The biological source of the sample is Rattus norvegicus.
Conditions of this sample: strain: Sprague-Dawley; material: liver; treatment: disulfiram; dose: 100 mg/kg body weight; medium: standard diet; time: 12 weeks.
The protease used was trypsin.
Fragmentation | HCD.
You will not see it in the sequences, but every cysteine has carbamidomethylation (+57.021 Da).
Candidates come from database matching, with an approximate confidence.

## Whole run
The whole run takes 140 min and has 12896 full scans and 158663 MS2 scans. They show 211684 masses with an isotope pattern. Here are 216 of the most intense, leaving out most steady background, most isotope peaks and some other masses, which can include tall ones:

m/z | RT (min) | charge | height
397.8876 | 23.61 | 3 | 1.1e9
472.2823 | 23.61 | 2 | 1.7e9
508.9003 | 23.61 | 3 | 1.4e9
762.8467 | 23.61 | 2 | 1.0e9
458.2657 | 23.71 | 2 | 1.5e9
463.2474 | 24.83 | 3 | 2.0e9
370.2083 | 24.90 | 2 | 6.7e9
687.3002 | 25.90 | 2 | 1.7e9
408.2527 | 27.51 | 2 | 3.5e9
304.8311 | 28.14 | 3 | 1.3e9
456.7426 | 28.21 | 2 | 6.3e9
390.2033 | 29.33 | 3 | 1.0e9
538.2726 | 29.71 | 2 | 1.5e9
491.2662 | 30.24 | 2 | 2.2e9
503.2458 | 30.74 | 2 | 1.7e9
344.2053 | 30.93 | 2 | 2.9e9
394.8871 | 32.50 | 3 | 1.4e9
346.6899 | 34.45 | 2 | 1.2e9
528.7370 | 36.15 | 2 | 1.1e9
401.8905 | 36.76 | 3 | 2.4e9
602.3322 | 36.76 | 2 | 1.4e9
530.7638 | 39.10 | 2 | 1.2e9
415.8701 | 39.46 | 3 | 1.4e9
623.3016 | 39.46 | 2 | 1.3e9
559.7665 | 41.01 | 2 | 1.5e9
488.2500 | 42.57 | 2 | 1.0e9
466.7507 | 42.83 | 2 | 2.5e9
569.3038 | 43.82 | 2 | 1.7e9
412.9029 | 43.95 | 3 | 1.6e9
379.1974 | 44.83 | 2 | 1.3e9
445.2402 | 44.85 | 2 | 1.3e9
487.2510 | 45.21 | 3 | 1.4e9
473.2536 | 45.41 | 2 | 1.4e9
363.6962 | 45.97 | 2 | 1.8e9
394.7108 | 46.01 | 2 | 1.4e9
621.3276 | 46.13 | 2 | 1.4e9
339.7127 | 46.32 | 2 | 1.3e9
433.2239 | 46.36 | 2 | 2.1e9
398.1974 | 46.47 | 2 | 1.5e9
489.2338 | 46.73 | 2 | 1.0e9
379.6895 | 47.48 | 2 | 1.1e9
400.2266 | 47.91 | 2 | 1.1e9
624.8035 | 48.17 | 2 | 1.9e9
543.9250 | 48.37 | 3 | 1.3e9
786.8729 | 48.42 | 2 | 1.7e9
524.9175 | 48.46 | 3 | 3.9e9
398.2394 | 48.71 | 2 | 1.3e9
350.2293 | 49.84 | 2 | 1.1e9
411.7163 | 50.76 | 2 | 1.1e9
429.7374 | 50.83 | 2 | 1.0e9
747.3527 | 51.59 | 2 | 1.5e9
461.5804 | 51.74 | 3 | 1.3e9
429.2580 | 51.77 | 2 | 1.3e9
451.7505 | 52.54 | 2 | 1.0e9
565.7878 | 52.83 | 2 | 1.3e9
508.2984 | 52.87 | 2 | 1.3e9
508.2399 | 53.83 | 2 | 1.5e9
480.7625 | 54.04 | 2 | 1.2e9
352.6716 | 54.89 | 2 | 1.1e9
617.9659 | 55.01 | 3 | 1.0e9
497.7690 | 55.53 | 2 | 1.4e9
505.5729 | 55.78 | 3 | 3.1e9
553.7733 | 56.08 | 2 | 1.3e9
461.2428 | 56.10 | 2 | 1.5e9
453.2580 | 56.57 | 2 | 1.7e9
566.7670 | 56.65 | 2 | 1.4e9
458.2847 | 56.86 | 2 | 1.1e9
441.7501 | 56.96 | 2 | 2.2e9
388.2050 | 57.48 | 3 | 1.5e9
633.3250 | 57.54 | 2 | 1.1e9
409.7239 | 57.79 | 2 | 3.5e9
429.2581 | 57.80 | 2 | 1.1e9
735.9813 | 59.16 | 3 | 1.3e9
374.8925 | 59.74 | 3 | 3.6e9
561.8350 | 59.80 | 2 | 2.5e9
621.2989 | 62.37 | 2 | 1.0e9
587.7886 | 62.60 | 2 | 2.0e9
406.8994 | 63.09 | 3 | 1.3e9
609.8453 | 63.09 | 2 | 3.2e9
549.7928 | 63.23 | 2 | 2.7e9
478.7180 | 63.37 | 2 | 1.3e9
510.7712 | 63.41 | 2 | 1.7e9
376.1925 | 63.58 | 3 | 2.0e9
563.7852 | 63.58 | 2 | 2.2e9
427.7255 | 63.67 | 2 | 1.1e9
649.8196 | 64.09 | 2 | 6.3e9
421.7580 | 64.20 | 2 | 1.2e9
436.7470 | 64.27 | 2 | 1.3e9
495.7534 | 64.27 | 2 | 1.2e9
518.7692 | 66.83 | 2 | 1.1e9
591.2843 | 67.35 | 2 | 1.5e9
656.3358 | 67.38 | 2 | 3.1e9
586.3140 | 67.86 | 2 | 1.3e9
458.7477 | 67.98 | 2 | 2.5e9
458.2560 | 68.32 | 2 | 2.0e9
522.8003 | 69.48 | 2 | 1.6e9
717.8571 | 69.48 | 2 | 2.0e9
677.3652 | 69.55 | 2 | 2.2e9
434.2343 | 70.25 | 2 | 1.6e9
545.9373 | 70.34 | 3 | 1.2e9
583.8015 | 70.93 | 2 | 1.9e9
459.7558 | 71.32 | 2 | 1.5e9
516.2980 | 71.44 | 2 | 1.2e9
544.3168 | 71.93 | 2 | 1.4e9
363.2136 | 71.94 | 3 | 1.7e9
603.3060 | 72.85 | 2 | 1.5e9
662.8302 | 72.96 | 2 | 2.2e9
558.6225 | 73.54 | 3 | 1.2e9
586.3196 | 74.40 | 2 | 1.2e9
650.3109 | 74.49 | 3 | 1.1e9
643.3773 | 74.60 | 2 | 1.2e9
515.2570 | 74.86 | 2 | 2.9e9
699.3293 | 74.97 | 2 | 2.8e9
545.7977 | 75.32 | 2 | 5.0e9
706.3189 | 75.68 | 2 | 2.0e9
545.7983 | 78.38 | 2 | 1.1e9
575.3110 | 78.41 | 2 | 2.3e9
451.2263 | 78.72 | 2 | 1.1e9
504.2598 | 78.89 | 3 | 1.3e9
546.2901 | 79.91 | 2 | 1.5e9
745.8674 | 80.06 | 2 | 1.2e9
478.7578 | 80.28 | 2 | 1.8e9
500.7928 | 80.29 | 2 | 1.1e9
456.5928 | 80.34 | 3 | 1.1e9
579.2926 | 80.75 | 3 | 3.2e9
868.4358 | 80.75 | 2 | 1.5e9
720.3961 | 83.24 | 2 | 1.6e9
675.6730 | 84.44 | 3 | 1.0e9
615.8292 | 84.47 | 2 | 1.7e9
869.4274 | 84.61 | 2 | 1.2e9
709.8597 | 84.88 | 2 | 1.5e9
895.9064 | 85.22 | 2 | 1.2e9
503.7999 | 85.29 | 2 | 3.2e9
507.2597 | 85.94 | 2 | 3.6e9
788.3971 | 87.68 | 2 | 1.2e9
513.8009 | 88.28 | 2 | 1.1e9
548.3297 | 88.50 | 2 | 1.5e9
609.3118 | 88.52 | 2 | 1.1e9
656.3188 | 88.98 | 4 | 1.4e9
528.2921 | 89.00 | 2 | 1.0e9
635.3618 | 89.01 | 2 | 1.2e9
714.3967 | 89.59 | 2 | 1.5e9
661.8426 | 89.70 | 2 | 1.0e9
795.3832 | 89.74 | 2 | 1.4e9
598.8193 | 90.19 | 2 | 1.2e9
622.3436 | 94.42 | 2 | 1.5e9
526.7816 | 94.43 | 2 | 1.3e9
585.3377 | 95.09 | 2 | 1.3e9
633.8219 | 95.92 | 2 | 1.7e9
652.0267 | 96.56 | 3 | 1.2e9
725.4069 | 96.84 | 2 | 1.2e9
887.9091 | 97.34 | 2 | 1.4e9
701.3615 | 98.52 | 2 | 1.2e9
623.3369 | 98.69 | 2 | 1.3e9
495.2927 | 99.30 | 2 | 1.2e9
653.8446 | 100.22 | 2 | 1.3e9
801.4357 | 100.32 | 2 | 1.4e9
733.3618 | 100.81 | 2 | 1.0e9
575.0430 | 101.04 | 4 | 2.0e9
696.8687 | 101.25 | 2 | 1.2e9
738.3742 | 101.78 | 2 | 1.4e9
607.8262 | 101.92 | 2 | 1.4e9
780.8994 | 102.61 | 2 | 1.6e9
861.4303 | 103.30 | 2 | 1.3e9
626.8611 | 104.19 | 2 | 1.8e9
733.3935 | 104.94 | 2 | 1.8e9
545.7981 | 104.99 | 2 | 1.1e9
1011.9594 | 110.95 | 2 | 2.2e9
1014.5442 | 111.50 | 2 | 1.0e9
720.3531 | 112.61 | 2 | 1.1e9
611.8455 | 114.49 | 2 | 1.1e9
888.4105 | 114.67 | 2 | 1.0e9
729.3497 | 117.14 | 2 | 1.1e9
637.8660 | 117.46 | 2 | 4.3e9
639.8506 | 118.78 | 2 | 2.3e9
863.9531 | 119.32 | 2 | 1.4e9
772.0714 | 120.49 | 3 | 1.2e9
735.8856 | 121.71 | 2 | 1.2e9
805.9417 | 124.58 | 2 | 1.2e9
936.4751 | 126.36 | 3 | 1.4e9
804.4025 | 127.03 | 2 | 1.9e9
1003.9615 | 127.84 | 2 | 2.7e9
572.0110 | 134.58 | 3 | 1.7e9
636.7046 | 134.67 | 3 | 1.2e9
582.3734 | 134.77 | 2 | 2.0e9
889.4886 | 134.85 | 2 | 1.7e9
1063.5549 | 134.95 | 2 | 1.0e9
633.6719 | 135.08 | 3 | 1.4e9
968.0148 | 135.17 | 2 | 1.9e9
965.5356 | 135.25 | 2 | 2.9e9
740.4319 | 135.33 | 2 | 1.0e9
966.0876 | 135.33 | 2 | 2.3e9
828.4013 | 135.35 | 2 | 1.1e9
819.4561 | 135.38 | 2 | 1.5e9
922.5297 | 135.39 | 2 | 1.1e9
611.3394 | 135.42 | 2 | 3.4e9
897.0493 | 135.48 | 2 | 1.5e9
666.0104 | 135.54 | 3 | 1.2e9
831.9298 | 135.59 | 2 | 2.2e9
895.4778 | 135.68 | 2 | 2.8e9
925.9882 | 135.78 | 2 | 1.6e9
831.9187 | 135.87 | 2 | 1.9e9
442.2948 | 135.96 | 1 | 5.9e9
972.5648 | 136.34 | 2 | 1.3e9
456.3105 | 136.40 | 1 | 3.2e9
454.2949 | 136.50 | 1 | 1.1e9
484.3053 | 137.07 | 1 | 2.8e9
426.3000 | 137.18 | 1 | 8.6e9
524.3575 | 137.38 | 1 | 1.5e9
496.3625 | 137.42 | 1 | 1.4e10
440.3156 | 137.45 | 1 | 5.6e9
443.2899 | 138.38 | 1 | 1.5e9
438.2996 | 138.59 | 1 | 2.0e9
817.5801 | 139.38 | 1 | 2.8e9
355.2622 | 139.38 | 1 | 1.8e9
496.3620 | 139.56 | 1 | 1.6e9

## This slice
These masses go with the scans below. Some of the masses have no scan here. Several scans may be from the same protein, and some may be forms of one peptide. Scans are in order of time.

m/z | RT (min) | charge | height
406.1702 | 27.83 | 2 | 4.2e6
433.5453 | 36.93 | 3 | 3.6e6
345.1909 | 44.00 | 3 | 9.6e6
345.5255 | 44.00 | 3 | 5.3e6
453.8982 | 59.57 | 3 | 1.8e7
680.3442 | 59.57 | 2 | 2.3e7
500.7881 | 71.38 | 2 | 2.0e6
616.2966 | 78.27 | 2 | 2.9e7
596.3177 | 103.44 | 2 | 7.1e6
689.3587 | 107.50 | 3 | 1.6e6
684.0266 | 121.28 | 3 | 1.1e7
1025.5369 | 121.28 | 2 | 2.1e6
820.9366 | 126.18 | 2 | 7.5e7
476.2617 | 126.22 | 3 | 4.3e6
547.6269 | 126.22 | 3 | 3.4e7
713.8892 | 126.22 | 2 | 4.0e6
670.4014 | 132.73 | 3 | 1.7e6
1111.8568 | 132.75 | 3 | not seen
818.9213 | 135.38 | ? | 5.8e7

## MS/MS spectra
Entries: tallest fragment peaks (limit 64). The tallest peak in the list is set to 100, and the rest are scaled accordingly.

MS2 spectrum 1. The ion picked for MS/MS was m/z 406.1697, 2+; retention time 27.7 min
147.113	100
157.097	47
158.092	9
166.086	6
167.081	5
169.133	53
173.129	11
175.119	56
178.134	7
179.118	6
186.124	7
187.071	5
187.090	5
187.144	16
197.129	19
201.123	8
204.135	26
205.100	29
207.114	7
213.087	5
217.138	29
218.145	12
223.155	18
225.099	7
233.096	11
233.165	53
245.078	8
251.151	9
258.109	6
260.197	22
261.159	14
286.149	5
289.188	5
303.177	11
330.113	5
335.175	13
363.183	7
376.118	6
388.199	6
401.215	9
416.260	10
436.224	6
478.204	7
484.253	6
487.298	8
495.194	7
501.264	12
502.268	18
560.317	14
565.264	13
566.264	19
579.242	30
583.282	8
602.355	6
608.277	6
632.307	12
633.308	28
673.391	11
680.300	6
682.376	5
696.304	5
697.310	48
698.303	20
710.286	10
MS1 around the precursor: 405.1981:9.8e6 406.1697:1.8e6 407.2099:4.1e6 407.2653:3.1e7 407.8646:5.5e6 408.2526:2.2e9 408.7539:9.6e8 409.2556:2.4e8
Putative IDs:
1. TMDEMGK: very high
Fragment ions: 147.113 y1; 186.124 y2-H2O; 204.135 y2; 205.100 a2; 233.096 b2; 330.113 b3-H2O; 335.175 y3; 376.118 int MDE; 579.242 y5; 710.286 y6

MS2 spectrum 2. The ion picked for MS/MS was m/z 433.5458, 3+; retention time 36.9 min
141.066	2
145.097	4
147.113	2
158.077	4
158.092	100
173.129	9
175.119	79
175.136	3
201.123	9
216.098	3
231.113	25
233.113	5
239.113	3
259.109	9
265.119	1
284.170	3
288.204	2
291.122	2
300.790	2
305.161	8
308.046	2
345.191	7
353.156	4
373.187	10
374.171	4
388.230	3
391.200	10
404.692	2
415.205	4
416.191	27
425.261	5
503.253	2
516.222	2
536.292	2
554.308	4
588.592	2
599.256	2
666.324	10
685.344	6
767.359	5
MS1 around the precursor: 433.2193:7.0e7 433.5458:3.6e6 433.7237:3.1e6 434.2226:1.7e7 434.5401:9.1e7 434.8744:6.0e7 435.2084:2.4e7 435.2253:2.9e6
Putative IDs: unassigned

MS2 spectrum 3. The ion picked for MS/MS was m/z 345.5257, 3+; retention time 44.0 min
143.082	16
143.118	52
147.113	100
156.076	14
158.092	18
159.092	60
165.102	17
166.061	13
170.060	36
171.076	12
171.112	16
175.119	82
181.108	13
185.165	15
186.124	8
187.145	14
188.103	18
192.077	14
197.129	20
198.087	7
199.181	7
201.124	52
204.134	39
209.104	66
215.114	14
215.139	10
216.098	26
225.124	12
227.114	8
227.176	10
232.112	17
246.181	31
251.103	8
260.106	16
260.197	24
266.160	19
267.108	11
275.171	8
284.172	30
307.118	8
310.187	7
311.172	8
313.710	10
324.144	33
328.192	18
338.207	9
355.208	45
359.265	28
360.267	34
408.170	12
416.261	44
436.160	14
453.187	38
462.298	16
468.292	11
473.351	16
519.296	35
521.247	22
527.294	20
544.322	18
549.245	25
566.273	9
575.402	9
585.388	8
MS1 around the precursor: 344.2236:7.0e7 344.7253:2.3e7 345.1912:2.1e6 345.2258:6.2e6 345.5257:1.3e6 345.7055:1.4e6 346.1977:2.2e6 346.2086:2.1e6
Putative IDs:
1. WHELLAHK as its M+1 isotope: very high
Fragment ions: 147.113 y1; 159.092 imm(W); 266.160 y2-H2O; 284.172 y2; 324.144 b2; 355.208 y3; 453.187 b3; 468.292 y4; 566.273 b4

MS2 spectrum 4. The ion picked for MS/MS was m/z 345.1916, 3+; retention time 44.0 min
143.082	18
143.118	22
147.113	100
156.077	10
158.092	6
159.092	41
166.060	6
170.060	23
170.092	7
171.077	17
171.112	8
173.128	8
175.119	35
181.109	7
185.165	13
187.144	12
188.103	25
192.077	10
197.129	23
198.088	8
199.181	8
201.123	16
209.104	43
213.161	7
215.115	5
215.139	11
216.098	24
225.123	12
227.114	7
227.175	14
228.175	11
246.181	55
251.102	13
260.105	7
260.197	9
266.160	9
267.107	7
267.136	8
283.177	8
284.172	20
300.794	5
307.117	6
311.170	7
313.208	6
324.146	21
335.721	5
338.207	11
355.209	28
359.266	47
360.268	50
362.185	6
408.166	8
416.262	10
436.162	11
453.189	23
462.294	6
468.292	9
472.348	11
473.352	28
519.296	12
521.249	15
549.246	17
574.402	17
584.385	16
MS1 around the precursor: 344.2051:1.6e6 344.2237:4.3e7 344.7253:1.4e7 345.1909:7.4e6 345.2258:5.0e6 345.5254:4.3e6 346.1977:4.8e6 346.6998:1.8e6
Putative IDs:
1. WHELLAHK: very high
Fragment ions: 147.113 y1; 159.092 imm(W); 266.160 y2-H2O; 284.172 y2; 324.146 b2; 355.209 y3; 453.189 b3; 468.292 y4

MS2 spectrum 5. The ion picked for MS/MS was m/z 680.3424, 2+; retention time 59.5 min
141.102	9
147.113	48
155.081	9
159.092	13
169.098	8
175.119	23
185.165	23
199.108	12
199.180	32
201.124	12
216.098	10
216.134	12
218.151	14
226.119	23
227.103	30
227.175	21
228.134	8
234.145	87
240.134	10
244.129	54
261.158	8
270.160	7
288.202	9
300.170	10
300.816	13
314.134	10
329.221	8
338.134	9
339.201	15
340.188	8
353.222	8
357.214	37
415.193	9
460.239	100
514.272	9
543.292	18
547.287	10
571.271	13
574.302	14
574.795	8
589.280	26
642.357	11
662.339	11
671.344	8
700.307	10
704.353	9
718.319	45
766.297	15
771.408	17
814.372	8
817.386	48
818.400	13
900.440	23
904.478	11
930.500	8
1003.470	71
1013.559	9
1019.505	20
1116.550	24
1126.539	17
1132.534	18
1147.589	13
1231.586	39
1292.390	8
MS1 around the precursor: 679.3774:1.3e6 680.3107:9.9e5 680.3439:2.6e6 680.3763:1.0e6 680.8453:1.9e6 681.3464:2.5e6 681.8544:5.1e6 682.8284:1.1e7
Putative IDs:
1. KDIWVEEPESK: very high
Fragment ions: 147.113 y1; 159.092 imm(W); 216.134 a2; 226.119 b2-H2O; 227.103 b2-NH3; 234.145 y2; 244.129 b2; 300.170 int IW; 314.134 int PES; 329.221 a3; 339.201 b3-H2O; 340.188 b3-NH3; 357.214 b3; 415.193 int DIW; 460.239 y4; 543.292 b4; 571.271 y5-H2O; 589.280 y5; 642.357 b5; 671.344 parent-H2O 2+; 700.307 y6-H2O; 718.319 y6; 771.408 b6; 817.386 y7; 900.440 b7; 1003.470 y8; 1116.550 y9; 1126.539 b9; 1231.586 y10

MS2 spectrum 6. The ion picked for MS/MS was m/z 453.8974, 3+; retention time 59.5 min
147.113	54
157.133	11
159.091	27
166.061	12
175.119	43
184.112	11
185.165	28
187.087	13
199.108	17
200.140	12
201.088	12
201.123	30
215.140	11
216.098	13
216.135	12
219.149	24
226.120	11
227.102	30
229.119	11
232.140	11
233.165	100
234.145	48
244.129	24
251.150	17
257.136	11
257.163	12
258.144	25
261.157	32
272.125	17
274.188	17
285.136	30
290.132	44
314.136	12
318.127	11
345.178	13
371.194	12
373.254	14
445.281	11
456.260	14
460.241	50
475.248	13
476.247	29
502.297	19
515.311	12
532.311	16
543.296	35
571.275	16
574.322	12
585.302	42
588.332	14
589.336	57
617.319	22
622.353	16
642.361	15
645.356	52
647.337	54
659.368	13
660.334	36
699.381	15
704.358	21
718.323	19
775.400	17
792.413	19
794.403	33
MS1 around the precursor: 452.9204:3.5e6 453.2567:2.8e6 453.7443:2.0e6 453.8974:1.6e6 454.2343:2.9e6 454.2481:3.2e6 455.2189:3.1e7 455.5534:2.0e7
Same neutral mass as scan 5, in a different charge state and at about the same time. The peaks in common include scan 5's b2, b4, b5, y1, y2, y4 and y6.
Putative IDs:
1. KDIWVEEPESK: very high
Fragment ions: 147.113 y1; 159.091 imm(W); 216.135 a2; 226.120 b2-H2O; 227.102 b2-NH3; 234.145 y2; 244.129 b2; 314.136 int PES; 345.178 y3-H2O; 460.241 y4; 543.296 b4; 571.275 y5-H2O; 642.361 b5; 718.323 y6
Likely co-fragmented peptide: RVAEELALEQAK [z=3] - 456.260 b4; 475.248 y4; 585.302 b5; 588.332 y5; 659.368 y6

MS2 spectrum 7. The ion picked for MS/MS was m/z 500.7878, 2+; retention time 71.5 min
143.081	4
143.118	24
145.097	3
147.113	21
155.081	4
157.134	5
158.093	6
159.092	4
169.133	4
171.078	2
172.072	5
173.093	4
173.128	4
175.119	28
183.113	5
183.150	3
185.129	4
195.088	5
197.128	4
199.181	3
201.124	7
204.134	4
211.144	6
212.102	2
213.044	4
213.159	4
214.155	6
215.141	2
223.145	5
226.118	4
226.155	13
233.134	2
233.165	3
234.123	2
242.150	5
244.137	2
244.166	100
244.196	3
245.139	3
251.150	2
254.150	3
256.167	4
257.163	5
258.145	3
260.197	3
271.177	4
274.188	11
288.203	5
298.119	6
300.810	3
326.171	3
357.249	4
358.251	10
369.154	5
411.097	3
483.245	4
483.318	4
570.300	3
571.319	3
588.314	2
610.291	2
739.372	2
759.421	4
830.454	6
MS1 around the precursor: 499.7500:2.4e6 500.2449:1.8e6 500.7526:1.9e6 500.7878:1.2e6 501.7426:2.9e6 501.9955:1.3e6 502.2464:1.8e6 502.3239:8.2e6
Putative IDs: none found

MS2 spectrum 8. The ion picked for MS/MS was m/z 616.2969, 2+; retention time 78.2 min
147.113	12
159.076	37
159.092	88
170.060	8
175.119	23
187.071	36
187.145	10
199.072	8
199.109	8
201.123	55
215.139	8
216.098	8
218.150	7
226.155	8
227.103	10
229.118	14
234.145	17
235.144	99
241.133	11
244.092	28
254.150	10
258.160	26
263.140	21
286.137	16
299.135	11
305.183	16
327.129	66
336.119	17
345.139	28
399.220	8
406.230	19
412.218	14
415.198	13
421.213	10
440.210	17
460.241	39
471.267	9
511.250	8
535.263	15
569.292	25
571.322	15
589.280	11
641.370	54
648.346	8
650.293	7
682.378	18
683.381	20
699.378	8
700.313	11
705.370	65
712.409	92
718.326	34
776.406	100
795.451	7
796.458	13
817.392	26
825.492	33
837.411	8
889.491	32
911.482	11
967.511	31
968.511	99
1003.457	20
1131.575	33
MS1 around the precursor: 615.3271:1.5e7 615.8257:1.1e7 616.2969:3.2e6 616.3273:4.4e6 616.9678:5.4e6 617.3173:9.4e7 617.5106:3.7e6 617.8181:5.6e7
Compared with scan 5, this peptide measures about 128.09 Da lighter. The peaks in common include that scan's y1, y2, y4, y5, y6, y7 and y8. Moved by the same mass: that scan's b3 to 229.118 (b2 here), b4 to 415.198 (b3 here).
Putative IDs:
1. DIWVEEPESK: very high
Fragment ions: 147.113 y1; 159.092 imm(W); 201.123 a2; 229.118 b2; 234.145 y2; 286.137 y5-H2O 2+; 415.198 b3; 460.241 y4; 589.280 y5; 700.313 y6-H2O; 718.326 y6; 817.392 y7; 1003.457 y8
Likely co-fragmented peptide: VYGDIIYTSAK [z=2] - 218.150 y2; 263.140 b2; 305.183 y3; 406.230 y4; 569.292 y5; 682.378 y6; 967.511 y9

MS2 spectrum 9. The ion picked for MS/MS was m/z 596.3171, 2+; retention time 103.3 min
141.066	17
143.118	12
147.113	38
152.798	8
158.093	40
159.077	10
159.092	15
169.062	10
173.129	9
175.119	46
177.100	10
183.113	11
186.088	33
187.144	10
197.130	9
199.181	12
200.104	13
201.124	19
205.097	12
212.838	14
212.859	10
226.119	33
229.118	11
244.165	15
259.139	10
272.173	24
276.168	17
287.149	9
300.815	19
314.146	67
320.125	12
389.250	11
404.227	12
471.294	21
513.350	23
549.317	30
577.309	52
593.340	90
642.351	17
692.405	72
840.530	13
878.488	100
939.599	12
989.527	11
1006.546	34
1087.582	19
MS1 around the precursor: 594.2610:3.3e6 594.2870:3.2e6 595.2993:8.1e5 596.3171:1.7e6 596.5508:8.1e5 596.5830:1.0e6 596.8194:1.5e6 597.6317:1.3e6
Putative IDs:
1. NAQWVGFITR: very high
Fragment ions: 158.093 a2; 159.092 imm(W); 169.062 b2-NH3; 175.119 y1; 177.100 int GF-CO; 186.088 b2; 200.104 int AQ; 205.097 int GF; 259.139 y2-NH3; 276.168 y2; 314.146 b3; 389.250 y3; 593.340 y5; 692.405 y6; 878.488 y7; 989.527 y8-NH3; 1006.546 y8

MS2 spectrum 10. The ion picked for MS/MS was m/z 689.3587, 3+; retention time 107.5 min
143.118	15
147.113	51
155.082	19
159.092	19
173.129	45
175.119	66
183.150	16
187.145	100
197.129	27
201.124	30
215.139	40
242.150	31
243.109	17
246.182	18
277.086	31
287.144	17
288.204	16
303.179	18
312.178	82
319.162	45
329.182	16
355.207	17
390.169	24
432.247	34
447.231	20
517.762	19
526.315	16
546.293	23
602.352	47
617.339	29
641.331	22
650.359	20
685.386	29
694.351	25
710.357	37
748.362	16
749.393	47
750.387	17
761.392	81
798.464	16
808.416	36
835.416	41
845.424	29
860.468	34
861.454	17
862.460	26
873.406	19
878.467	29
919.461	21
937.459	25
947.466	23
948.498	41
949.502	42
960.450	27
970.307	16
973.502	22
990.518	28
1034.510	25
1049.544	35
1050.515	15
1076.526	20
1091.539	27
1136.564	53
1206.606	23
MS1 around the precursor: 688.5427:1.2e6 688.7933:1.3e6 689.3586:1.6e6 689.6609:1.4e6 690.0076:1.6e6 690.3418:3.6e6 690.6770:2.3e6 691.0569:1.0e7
Putative IDs:
1. KFVGGSGQVSEQIM(+15.99)GLLGDK: high
Fragment ions: 147.113 y1; 319.162 y3; 432.247 y4; 602.352 y6; 685.386 y7-CH4SO; 749.393 y7; 761.392 b8; 860.468 b9; 862.460 y8; 973.502 y9-NH3; 990.518 y9; 1076.526 b11; 1206.606 y11

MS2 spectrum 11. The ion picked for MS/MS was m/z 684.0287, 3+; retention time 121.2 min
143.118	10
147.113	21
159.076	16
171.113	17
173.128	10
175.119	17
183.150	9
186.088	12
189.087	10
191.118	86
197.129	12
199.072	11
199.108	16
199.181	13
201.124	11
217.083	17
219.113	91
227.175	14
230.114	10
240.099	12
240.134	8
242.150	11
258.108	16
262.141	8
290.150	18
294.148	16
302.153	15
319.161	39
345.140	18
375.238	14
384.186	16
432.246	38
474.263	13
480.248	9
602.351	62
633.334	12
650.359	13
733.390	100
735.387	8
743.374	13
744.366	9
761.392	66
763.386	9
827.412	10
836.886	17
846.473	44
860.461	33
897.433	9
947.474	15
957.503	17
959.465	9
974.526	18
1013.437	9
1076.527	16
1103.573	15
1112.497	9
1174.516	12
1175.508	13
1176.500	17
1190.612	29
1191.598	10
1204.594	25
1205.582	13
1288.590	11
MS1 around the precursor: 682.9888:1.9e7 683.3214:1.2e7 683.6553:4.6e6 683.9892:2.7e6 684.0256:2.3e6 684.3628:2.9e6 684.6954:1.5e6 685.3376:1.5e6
Against scan 10, this peptide measures about 15.99 Da lighter. The peaks in common include scan 10's b8, b9, b11, y1, y3, y4 and y6. Moved by the same mass: scan 10's y7 to 733.390, y8 to 846.473, y9 to 974.526, y11 to 1190.612.
Putative IDs:
1. KFVGGSGQVSEQIMGLLGDK: very high
Fragment ions: 143.118 int GL-CO; 147.113 y1; 171.113 int GL; 186.088 int GQ; 189.087 int SE-CO; 199.072 int SE-H2O; 199.181 int LL-CO; 217.083 int SE; 227.175 int LL; 230.114 int EQ-CO; 240.099 int EQ-H2O; 242.150 int QI; 258.108 int EQ; 262.141 y2; 302.153 int IMG; 319.161 y3; 345.140 int SEQ; 375.238 b3; 432.246 y4; 602.351 y6; 633.334 b7; 733.390 y7; 744.366 b8-NH3; 761.392 b8; 846.473 y8; 860.461 b9; 957.503 y9-NH3; 974.526 y9; 1076.527 b11; 1103.573 y10; 1190.612 y11; 1204.594 b12

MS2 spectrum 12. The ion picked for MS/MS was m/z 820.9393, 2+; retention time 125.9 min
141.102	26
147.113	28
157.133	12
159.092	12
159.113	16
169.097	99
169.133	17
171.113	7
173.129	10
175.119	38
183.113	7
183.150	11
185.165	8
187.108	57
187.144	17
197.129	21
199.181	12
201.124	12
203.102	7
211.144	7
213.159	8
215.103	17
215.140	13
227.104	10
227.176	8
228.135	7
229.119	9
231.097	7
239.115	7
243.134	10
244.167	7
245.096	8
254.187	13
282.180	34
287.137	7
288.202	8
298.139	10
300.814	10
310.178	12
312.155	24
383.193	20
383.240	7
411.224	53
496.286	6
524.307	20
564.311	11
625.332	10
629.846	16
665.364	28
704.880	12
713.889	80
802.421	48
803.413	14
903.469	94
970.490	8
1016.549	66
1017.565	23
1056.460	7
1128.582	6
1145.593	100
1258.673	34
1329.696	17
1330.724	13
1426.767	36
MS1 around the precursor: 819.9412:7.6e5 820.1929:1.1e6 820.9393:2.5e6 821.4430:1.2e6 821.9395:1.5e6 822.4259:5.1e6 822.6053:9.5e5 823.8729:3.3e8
Putative IDs:
1. DVPAIEITHTFLER: very high
Fragment ions: 141.102 int PA-CO; 169.097 int PA; 169.133 int VP-CO; 175.119 y1; 187.108 a2; 187.144 int IT-CO; 197.129 int VP; 215.103 b2; 215.140 int IT; 239.115 int TH; 243.134 int IE; 282.180 int PAI; 287.137 y2-NH3; 312.155 b3; 383.193 b4; 411.224 int PAIE; 496.286 b5; 524.307 int PAIEI; 564.311 y4; 629.846 y10 2+; 665.364 y5; 704.880 y12-H2O 2+; 713.889 y12 2+; 802.421 y6; 903.469 y7; 1016.549 y8; 1128.582 y9-NH3; 1145.593 y9; 1258.673 y10; 1329.696 y11; 1426.767 y12

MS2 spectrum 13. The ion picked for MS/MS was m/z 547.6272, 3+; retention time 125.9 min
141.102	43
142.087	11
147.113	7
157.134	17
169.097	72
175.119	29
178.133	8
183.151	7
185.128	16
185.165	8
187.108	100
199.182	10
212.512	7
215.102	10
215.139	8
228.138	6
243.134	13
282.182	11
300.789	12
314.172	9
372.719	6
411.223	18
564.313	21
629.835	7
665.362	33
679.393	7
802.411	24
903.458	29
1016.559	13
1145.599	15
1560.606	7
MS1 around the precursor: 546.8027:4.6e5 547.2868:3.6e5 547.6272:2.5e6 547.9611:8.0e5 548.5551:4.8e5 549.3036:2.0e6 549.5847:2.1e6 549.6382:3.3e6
Same neutral mass as scan 12, in a different charge state and at about the same time. Recurring here: that scan's y1, y4, y5, y6, y7, y8, y9 and y10 2+.
Putative IDs:
1. DVPAIEITHTFLER: very high
Fragment ions: 141.102 int PA-CO; 157.134 int AI-CO; 169.097 int PA; 175.119 y1; 185.128 int AI; 187.108 a2; 215.102 b2; 215.139 int IT; 243.134 int IE; 282.182 int PAI; 314.172 int AIE; 411.223 int PAIE; 564.313 y4; 629.835 y10 2+; 665.362 y5; 802.411 y6; 903.458 y7; 1016.559 y8; 1145.599 y9

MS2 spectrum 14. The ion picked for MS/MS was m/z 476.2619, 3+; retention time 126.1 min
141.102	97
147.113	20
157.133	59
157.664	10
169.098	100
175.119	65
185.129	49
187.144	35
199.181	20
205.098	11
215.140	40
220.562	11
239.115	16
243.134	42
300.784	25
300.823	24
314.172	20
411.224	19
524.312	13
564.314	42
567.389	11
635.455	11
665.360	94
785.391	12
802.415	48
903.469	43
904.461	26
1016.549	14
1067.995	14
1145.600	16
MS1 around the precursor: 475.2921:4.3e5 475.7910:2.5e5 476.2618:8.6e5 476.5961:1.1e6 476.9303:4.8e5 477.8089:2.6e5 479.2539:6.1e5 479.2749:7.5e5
Compared with scan 13, the neutral mass is about 214.10 Da lighter. The two peak together, so the shorter may have broken off the longer in the ion source. Recurring here: scan 13's y1, y4, y5, y6, y7, y8 and y9.
Putative IDs:
1. PAIEITHTFLER: very high
Fragment ions: 141.102 a2; 157.133 int AI-CO; 169.098 b2; 175.119 y1; 185.129 int AI; 187.144 int IT-CO; 215.140 int IT; 239.115 int TH; 243.134 int IE; 314.172 int AIE; 411.224 b4; 524.312 b5; 564.314 y4; 665.360 y5; 785.391 y6-NH3; 802.415 y6; 903.469 y7; 1016.549 y8; 1145.600 y9

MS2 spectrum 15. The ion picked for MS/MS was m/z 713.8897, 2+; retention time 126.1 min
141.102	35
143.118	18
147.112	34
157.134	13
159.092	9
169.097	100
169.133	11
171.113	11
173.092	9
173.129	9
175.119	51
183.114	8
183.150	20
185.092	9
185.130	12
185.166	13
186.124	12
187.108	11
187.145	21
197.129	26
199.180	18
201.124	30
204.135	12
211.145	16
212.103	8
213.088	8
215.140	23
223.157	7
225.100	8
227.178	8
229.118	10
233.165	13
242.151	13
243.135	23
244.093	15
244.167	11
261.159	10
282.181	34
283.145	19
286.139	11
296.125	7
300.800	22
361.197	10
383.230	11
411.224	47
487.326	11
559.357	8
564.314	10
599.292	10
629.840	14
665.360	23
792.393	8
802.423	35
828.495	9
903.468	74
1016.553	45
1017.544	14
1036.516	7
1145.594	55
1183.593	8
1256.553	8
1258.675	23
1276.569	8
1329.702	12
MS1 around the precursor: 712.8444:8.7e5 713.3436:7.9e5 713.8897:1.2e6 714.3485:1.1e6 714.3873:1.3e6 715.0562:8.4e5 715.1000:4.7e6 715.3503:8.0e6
The same neutral mass as scan 14, in a different charge state and at about the same time. Shared peaks include that scan's b4, y1, y4, y5, y6, y7, y8 and y9.
Putative IDs:
1. PAIEITHTFLER: very high
Fragment ions: 141.102 a2; 157.134 int AI-CO; 169.097 b2; 175.119 y1; 185.130 int AI; 187.145 int IT-CO; 197.129 int IT-H2O; 215.140 int IT; 233.165 int FL-CO; 243.135 int IE; 261.159 int FL; 282.181 b3; 383.230 a4; 411.224 b4; 564.314 y4; 629.840 y10 2+; 665.360 y5; 802.423 y6; 903.468 y7; 1016.553 y8; 1145.594 y9; 1258.675 y10; 1329.702 y11

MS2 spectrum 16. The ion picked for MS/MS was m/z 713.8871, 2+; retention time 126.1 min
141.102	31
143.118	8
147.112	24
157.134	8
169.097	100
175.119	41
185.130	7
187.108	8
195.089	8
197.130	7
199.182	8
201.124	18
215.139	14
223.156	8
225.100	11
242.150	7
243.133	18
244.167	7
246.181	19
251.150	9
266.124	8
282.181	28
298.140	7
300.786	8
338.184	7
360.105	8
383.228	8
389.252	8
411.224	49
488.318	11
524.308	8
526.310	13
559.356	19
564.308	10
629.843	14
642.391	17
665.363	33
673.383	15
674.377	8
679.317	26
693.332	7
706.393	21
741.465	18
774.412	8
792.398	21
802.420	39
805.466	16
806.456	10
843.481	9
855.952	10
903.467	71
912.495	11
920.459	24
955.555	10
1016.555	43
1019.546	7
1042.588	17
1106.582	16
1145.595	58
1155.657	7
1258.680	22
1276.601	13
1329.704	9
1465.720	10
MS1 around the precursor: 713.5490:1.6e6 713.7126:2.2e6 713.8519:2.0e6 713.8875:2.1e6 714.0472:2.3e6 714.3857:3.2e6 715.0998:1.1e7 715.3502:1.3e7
Same neutral mass as scan 14, in a different charge state and at about the same time. Shared peaks include scan 14's b5, y1, y4, y5, y6, y7, y8 and y9.
Putative IDs:
1. PAIEITHTFLER: very high
Fragment ions: 141.102 a2; 157.134 int AI-CO; 169.097 b2; 175.119 y1; 185.130 int AI; 197.130 int IT-H2O; 215.139 int IT; 243.133 int IE; 282.181 b3; 383.228 a4; 411.224 b4; 524.308 b5; 564.308 y4; 629.843 y10 2+; 665.363 y5; 802.420 y6; 903.467 y7; 1016.555 y8; 1145.595 y9; 1258.680 y10; 1329.704 y11

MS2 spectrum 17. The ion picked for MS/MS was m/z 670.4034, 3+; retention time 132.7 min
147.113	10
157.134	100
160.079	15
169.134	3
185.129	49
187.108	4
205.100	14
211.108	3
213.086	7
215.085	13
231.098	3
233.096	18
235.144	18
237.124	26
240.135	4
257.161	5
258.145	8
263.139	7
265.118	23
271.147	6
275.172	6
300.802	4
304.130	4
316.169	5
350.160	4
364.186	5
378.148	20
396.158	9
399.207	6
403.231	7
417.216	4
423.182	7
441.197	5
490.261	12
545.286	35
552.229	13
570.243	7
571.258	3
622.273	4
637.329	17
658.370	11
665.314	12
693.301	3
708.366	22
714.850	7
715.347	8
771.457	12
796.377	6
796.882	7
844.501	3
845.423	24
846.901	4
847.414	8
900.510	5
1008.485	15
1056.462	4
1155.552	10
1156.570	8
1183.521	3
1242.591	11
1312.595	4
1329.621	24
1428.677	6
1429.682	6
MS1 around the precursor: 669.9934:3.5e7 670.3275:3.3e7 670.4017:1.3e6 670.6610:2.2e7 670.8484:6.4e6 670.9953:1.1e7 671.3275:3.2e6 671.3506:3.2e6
Putative IDs:
1. LVHPNVIAPLLQASAAVAPK: low
Fragment ions: 147.113 y1; 844.501 b8

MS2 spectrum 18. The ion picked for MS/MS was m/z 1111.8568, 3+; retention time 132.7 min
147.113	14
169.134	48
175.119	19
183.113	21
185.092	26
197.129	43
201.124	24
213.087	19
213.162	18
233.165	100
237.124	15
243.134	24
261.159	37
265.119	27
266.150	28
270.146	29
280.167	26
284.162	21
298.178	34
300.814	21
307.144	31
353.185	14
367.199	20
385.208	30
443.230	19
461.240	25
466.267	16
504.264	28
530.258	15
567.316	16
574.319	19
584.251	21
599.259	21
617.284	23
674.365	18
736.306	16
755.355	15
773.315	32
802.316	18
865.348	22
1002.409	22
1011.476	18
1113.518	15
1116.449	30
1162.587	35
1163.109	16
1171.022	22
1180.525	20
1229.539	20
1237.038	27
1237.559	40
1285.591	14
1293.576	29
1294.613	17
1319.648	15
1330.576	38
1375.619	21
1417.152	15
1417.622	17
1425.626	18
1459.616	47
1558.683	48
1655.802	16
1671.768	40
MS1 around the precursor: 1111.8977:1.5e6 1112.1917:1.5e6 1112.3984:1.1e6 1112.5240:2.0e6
Putative IDs:
1. LSSPVTYIDQTDDNIIVETLNHEHYECK: very high
Fragment ions: 147.113 y1; 183.113 b2-H2O; 201.124 b2; 266.150 int SPV-H2O; 270.146 b3-H2O; 280.167 int PVT-H2O; 284.162 int SPV; 298.178 int PVT; 307.144 y2; 367.199 b4-H2O; 385.208 b4; 461.240 int PVTY; 466.267 b5-H2O; 567.316 b6-H2O; 574.319 int PVTYI; 599.259 y4; 736.306 y5; 865.348 y6; 1002.409 y7; 1116.449 y8; 1171.022 y19-NH3 2+; 1229.539 y9; 1237.038 y20 2+; 1293.576 y21 2+; 1330.576 y10; 1417.152 y23-NH3 2+; 1417.622 b13-H2O; 1425.626 y23 2+; 1459.616 y11; 1558.683 y12; 1671.768 y13

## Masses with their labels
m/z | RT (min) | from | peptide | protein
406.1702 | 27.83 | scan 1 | TMDEMGK | Maoa
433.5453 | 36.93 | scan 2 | unknown | -
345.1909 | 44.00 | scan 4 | WHELLAHK | Asah1
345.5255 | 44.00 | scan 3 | WHELLAHK as its M+1 isotope | Asah1
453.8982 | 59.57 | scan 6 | KDIWVEEPESK | Maoa
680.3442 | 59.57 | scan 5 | KDIWVEEPESK | Maoa
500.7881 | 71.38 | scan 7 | unknown | -
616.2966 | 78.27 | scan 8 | DIWVEEPESK | Maoa
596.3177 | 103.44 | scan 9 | NAQWVGFITR | Asah1
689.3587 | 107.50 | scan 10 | KFVGGSGQVSEQIM(+15.99)GLLGDK | Maoa
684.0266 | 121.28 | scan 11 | KFVGGSGQVSEQIMGLLGDK | Maoa
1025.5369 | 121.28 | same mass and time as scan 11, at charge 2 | KFVGGSGQVSEQIMGLLGDK | Maoa
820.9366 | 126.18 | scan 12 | DVPAIEITHTFLER | Maoa
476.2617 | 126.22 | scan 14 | PAIEITHTFLER | Maoa
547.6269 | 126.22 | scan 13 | DVPAIEITHTFLER | Maoa
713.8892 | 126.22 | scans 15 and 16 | PAIEITHTFLER | Maoa
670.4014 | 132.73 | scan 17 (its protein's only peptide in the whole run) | LVHPNVIAPLLQASAAVAPK (uncertain) | Cyp4f6, if the peptide is right (rests on one peptide)
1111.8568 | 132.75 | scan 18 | LSSPVTYIDQTDDNIIVETLNHEHYECK | Maoa
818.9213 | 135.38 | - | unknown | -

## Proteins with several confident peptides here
- Scans 1, 5, 6, 8, 10, 11, 12, 13, 14, 15, 16 and 18: 7 peptides of Amine oxidase [flavin-containing] A (Maoa, P21396). These scans cover residues 130-136, 218-237, 240-267 and 469-493 of its 526 residues.
- Scans 3, 4 and 9: 2 peptides of Acid ceramidase (Asah1, Q6P7S1). These scans cover residues 61-68 and 244-253 of its 394 residues.